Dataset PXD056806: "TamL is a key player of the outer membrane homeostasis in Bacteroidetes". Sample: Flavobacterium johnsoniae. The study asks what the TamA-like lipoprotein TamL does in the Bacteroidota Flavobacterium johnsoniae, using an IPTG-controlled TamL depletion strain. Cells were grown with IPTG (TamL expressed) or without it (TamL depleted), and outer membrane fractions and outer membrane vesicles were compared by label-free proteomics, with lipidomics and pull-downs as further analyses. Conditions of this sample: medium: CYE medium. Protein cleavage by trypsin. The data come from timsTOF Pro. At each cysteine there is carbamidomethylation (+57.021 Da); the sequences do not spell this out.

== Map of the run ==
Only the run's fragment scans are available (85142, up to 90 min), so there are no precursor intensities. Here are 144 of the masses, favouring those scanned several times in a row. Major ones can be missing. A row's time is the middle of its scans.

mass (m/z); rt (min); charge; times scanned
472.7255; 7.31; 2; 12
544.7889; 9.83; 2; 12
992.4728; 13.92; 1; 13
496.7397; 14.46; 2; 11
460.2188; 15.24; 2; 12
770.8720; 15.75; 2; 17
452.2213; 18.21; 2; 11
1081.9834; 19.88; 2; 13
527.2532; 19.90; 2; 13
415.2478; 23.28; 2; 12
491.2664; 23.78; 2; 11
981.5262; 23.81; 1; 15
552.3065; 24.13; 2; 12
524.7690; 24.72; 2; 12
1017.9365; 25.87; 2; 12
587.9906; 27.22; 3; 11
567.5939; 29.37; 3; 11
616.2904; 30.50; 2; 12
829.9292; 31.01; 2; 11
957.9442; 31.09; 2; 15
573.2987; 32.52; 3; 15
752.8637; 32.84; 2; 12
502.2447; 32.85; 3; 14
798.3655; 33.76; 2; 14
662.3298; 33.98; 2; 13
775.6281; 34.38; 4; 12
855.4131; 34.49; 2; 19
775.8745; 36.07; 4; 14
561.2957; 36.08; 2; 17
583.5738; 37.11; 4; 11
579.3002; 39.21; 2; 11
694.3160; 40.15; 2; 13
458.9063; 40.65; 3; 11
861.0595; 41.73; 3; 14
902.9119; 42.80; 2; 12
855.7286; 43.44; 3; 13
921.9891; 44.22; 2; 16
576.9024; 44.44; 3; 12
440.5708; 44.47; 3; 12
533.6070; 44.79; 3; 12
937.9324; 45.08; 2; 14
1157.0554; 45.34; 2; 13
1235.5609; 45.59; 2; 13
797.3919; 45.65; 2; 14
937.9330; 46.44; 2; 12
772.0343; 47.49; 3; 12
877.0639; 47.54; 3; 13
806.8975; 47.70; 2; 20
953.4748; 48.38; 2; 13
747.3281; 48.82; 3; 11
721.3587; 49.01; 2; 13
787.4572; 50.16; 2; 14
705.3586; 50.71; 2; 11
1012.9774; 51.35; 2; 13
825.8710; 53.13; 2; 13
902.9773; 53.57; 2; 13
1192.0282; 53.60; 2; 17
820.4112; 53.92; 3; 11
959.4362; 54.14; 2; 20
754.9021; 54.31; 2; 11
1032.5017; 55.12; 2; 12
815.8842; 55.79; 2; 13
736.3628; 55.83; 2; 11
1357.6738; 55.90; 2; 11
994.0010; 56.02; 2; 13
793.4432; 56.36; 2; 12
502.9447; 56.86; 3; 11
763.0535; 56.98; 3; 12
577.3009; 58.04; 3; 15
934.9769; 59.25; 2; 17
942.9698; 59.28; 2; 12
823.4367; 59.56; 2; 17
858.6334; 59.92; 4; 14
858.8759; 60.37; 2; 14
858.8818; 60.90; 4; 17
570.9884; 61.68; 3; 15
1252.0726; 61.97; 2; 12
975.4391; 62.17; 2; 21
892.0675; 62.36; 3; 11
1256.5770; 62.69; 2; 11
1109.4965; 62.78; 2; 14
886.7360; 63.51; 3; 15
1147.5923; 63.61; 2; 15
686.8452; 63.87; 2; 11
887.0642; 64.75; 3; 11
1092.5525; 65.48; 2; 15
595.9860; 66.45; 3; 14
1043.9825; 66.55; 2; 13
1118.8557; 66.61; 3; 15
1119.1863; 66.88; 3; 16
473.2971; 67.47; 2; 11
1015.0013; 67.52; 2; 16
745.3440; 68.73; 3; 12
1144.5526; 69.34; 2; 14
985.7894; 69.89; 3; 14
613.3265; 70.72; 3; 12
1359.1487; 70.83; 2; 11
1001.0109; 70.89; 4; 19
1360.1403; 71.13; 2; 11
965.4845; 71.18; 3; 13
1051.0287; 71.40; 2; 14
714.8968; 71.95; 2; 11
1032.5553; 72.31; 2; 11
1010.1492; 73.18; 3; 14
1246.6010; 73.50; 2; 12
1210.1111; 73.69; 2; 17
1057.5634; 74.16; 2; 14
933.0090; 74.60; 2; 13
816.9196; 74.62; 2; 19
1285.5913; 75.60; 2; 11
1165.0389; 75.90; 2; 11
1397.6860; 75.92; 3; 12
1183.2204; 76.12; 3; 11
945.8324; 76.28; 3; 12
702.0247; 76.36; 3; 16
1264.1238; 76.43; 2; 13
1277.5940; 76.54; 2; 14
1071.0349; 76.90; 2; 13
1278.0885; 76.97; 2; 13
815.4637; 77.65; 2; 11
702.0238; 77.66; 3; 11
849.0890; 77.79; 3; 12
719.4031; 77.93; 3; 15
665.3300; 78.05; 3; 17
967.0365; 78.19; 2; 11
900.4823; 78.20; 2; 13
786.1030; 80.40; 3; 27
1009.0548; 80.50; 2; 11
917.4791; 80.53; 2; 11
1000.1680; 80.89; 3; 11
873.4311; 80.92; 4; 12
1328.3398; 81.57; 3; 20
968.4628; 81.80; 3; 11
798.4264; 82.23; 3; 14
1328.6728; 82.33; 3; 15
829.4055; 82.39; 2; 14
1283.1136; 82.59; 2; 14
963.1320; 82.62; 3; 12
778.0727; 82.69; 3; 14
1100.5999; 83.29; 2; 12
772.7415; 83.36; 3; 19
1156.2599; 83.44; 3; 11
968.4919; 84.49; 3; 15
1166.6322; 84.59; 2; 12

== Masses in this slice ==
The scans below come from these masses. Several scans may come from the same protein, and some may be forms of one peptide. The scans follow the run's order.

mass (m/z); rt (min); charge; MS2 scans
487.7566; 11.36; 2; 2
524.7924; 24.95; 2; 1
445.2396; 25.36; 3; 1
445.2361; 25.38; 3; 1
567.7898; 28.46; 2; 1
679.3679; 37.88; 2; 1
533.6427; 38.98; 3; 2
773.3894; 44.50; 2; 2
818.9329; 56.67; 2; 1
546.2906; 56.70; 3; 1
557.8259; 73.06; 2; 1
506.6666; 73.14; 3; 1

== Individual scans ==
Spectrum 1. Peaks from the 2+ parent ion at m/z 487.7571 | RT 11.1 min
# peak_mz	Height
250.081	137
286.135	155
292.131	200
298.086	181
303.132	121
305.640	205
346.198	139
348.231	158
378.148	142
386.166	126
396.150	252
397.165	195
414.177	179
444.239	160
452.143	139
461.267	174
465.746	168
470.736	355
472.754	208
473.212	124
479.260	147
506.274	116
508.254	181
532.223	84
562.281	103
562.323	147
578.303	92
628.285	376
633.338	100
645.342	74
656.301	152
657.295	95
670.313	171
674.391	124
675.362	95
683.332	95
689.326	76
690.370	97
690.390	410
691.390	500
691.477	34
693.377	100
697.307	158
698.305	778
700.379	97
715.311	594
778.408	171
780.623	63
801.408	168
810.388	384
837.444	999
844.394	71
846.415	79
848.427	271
Peptide: HFQTNSLK (99%)
From: DNA mismatch repair protein MutS (mutS, A5FJ63)
Annotation:
mz,ion
305.640,b5-H2O(2+)
444.239,y4-NH3
461.267,y4
562.323,y5
628.285,b5
690.370,y6
697.307,b6-H2O
715.311,b6
810.388,b7-H2O
837.444,y7

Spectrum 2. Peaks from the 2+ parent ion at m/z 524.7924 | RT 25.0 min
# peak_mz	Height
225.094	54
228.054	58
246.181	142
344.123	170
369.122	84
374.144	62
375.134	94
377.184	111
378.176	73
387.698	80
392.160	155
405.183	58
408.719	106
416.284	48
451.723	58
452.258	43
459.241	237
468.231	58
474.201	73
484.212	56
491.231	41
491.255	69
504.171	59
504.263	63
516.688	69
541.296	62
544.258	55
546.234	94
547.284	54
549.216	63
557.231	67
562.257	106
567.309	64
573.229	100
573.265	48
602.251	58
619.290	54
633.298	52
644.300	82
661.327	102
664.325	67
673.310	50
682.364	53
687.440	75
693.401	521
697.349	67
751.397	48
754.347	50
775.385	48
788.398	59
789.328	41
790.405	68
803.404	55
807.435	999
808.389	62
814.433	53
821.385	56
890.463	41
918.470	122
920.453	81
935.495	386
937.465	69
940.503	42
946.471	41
Peptide: IQNYNVAVK (99%)
From: DNA mismatch repair protein MutS (mutS, A5FJ63)
Annotation:
mz,ion
246.181,y2
377.184,internal-YNV
416.284,y4
633.298,b5
790.405,y7-NH3
803.404,b7
807.435,y7
918.470,y8-NH3
935.495,y8

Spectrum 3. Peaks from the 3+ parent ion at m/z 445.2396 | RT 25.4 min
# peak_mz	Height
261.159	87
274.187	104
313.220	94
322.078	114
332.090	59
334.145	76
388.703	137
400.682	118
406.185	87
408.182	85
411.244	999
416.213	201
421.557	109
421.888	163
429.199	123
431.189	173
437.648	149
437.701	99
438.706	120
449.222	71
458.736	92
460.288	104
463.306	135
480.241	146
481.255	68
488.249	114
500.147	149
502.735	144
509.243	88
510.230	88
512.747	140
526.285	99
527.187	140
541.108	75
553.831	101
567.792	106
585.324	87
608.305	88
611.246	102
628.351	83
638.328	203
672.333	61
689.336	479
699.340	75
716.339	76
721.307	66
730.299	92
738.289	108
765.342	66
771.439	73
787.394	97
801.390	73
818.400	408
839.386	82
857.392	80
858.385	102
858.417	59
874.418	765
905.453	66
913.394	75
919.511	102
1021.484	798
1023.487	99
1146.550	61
Peptide: AKIFGQYDHVR (99%)
From: Methyltransferase domain-containing protein (SAMN05444388_101144, A0A1M6RNV2)
Annotation:
mz,ion
261.159,internal-IF
274.187,y2
313.220,b3
400.682,y6-NH3(2+)
411.244,y3
421.557,y10(3+)
421.888,y10(3+) isotope
429.199,y7-NH3(2+)
460.288,b4
502.735,y8-NH3(2+)
509.243,y4-NH3
567.792,y9(2+)
628.351,b6-NH3
689.336,y5
857.392,y7-NH3
874.418,y7
905.453,b8-H2O
1021.484,y8

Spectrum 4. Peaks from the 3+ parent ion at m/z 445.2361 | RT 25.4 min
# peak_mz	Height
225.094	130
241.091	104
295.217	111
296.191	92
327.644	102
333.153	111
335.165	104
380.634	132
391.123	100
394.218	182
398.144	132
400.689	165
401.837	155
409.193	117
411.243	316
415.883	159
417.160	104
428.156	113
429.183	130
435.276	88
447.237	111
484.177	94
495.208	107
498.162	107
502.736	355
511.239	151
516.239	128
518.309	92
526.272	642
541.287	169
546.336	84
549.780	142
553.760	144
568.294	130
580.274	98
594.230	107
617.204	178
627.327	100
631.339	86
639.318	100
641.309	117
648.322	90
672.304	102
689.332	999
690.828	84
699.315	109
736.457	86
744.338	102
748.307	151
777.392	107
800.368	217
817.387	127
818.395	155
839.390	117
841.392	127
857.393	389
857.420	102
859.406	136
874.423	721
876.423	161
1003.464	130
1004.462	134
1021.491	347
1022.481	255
The same precursor as scan 3 and at about the same time. Recurring here: that scan's y3, y5, y7 and y8.
Peptide: AKIFGQYDHVR (99%)
From: Methyltransferase domain-containing protein (SAMN05444388_101144, A0A1M6RNV2)
Annotation:
mz,ion
295.217,b3-H2O
296.191,b3-NH3
333.153,internal-FGQ
394.218,y3-NH3
400.689,y6-NH3(2+)
409.193,y6(2+)
411.243,y3
502.736,y8-NH3(2+)
511.239,y8(2+)
526.272,y4
672.304,y5-NH3
689.332,y5
800.368,y6-NH3
817.387,y6
857.393,y7-NH3
874.423,y7
1003.464,y8-H2O
1004.462,y8-NH3
1021.491,y8

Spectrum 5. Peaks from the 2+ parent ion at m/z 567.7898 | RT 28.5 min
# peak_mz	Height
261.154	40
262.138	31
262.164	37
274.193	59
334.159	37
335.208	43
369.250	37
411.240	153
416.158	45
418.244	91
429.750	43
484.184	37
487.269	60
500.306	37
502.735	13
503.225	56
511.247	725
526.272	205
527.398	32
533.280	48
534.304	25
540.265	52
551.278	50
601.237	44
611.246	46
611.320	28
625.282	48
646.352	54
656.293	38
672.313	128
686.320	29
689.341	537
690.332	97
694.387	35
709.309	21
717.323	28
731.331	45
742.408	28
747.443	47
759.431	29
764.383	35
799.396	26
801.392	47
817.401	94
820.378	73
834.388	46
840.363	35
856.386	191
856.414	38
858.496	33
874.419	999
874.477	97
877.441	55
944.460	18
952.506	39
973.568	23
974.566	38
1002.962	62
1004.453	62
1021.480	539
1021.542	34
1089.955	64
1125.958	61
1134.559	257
Compared with scan 4, this peptide measures about 199.12 Da lighter. Shared peaks include scan 4's y3, y4, y5, y6, y7, y8 and y8(2+).
Peptide: IFGQYDHVR (99%)
From: Methyltransferase domain-containing protein (SAMN05444388_101144, A0A1M6RNV2)
Annotation:
mz,ion
274.193,y2
411.240,y3
416.158,internal-YDH
502.735,y8-NH3(2+)
511.247,y8(2+)
526.272,y4
672.313,y5-NH3
689.341,y5
799.396,y6-H2O
817.401,y6
856.414,y7-H2O
874.419,y7
1004.453,y8-NH3
1021.480,y8

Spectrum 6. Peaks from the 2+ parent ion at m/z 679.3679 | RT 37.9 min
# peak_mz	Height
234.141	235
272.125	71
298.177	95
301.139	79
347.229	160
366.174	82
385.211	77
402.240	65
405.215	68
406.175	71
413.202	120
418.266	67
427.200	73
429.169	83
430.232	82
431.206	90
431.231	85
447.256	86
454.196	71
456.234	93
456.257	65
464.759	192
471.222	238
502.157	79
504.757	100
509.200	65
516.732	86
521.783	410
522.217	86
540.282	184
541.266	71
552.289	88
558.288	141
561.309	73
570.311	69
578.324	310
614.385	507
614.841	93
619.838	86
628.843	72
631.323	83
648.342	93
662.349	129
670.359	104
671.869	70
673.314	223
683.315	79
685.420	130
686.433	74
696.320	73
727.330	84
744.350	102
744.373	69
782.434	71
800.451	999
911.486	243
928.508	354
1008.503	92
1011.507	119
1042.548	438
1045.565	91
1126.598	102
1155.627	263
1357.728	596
Peptide: TTLNQDAPVAISK (99%)
From: DNA mismatch repair protein MutS (mutS, A5FJ63)
Annotation:
mz,ion
234.141,y2
298.177,b3-H2O
347.229,y3
413.202,b4-NH3
418.266,y4
429.169,internal-NQDA
430.232,b4
464.759,y9(2+)
471.222,internal-LNQD
521.783,y10(2+)
540.282,b5-H2O
541.266,b5-NH3
558.288,b5
578.324,y11(2+)
614.385,y6
619.838,y12-H2O(2+)
628.843,y12(2+)
670.359,parent-H2O(2+)
673.314,b6
685.420,y7
727.330,b7-NH3
744.350,b7
782.434,y8-H2O
800.451,y8
911.486,y9-NH3
928.508,y9
1011.507,b10
1042.548,y10
1155.627,y11
1357.728,parent

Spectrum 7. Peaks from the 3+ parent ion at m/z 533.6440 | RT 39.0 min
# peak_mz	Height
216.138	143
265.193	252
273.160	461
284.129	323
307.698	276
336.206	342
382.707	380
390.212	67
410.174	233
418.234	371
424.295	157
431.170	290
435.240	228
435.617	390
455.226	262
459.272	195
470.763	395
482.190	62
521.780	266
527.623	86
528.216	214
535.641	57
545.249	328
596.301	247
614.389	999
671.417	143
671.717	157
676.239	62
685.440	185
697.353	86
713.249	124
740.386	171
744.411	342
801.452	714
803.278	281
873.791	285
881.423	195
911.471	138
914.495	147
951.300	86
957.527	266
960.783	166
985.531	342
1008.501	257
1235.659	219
Against scan 6, the neutral mass is about 241.19 Da heavier. The peaks in common include scan 6's y6 and y10(2+). Shifted by that mass: scan 6's b4 to 671.417 (b6 here), b6 to 914.495 (b8 here), b7 to 985.531 (b9 here).
Peptide: IKTTLNQDAPVAISK (90%)
From: DNA mismatch repair protein MutS (mutS, A5FJ63)
Annotation:
mz,ion
216.138,y2-H2O
307.698,y6(2+)
336.206,b6(2+)
521.780,y10(2+)
614.389,y6
671.417,b6
914.495,b8
985.531,b9
1235.659,b12-NH3

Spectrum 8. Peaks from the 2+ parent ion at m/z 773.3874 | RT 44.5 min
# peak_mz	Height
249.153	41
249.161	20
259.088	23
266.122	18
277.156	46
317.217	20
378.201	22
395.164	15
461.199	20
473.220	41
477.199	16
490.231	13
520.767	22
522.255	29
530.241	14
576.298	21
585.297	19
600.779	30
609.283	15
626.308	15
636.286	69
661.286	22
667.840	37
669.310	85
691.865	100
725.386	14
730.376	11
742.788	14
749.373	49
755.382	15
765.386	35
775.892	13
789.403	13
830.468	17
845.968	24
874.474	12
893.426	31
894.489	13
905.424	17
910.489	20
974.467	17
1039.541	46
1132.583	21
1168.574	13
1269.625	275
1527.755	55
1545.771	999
Peptide: YITEELKEYETK (99%)
From: DNA mismatch repair protein MutS (mutS, A5FJ63)
Annotation:
mz,ion
249.161,a2
277.156,b2
378.201,b3
522.255,y4-H2O
585.297,b9(2+)
626.308,y10-H2O(2+)
636.286,b5
669.310,y5
749.373,b6
910.489,y7
1039.541,y8
1168.574,y9
1269.625,y10
1545.771,parent

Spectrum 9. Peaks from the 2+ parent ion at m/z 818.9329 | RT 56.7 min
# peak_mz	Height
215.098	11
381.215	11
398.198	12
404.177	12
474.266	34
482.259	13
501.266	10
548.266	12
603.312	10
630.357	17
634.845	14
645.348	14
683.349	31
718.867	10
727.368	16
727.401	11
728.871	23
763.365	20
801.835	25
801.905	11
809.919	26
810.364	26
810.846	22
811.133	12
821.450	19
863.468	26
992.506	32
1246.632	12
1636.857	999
Peptide: AISTSGKEFLEGIER (90%)
From: DNA mismatch repair protein MutS (mutS, A5FJ63)
Annotation:
mz,ion
474.266,y4
603.312,y5
645.348,b7
683.349,y12(2+)
809.919,parent-H2O(2+)
863.468,y7
992.506,y8
1246.632,y11-H2O
1636.857,parent

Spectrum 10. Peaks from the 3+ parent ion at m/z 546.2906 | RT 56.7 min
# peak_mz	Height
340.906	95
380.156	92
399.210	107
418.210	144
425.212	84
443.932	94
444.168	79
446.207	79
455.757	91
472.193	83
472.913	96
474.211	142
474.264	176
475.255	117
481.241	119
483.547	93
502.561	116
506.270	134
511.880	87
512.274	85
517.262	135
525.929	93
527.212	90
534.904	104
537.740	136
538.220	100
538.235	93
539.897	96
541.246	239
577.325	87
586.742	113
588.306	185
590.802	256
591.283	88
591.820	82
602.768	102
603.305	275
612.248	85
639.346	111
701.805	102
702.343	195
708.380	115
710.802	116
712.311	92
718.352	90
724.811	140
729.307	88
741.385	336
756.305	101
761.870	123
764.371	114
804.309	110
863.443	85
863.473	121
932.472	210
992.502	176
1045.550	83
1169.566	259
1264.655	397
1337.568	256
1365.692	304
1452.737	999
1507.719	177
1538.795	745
The same neutral mass as scan 9, in a different charge state and at about the same time. Shared peaks include scan 9's y4, y5, y7 and y8.
Peptide: AISTSGKEFLEGIER (98%)
From: DNA mismatch repair protein MutS (mutS, A5FJ63)
Annotation:
mz,ion
474.264,y4
517.262,b6
603.305,y5
718.352,y13-NH3(2+)
863.473,y7
992.502,y8
1264.655,y11
1365.692,y12
1452.737,y13

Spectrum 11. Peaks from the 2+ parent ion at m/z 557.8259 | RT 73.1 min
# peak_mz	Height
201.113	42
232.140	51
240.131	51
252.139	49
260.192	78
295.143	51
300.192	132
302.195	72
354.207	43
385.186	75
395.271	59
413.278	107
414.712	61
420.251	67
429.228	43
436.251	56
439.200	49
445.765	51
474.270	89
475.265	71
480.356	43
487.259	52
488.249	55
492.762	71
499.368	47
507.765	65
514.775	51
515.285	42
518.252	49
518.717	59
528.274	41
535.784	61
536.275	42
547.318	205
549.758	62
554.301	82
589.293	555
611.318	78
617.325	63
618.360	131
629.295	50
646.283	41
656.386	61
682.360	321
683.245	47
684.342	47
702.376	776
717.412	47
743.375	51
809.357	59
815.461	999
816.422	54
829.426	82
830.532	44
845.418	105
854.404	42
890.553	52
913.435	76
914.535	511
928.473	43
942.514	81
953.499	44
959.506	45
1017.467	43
Peptide: SLVLLDEIGR (99%)
From: DNA mismatch repair protein MutS (mutS, A5FJ63)
Annotation:
mz,ion
232.140,y2
300.192,b3
395.271,b4-H2O
413.278,b4
474.270,y4
589.293,y5
702.376,y6
815.461,y7
914.535,y8

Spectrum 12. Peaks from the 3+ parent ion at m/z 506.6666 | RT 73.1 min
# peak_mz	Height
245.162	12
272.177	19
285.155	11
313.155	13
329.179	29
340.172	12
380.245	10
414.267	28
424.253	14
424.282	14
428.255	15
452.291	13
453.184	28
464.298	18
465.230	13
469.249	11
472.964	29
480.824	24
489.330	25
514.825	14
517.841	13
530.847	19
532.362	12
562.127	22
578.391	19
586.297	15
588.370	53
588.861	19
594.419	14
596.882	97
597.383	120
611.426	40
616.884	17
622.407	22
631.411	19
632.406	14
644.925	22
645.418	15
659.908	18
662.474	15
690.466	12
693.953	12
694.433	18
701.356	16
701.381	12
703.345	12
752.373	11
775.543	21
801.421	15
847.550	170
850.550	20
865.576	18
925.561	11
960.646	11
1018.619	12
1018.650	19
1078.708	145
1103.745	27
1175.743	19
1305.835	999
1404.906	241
Peptide: LVLNTIPRPLLIR (98%)
From: Methyltransferase domain-containing protein (SAMN05444388_101144, A0A1M6RNV2)
Annotation:
mz,ion
329.179,internal-LNT
424.282,y7-NH3(2+)
464.298,internal-IPRP
480.824,y8-NH3(2+)
489.330,y8(2+)
530.847,y9-H2O(2+)
588.370,y10-NH3(2+)
596.882,y10(2+)
597.383,y10(2+) isotope
611.426,y5
690.466,internal-PRPLLI
693.953,y12-H2O(2+)
694.433,y12-NH3(2+)
847.550,y7-NH3
960.646,y8-NH3
1078.708,y9
1175.743,y10-NH3
1305.835,y11
1404.906,y12

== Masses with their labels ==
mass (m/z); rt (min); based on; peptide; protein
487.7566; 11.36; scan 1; HFQTNSLK; mutS
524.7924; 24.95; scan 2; IQNYNVAVK; mutS
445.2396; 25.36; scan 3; AKIFGQYDHVR; Methyltransferase domain-containing protein (A0A1M6RNV2)
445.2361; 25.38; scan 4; AKIFGQYDHVR; Methyltransferase domain-containing protein (A0A1M6RNV2)
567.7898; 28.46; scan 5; IFGQYDHVR; Methyltransferase domain-containing protein (A0A1M6RNV2)
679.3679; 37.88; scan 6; TTLNQDAPVAISK; mutS
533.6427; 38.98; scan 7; IKTTLNQDAPVAISK; mutS
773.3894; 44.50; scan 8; YITEELKEYETK; mutS
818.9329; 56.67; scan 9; AISTSGKEFLEGIER; mutS
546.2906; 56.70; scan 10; AISTSGKEFLEGIER; mutS
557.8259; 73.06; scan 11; SLVLLDEIGR; mutS
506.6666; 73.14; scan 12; LVLNTIPRPLLIR; Methyltransferase domain-containing protein (A0A1M6RNV2)

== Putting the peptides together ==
- Scans 1, 2, 6, 7, 8, 9, 10 and 11: 7 peptides of DNA mismatch repair protein MutS (mutS, A5FJ63). These scans cover residues 217-224, 410-424, 441-455, 504-515, 694-703 and 749-757 of its 868 residues.
- Scans 3, 4, 5 and 12: 3 peptides of Methyltransferase domain-containing protein (SAMN05444388_101144, A0A1M6RNV2). These scans cover residues 7-19 and 197-207 of its 257 residues.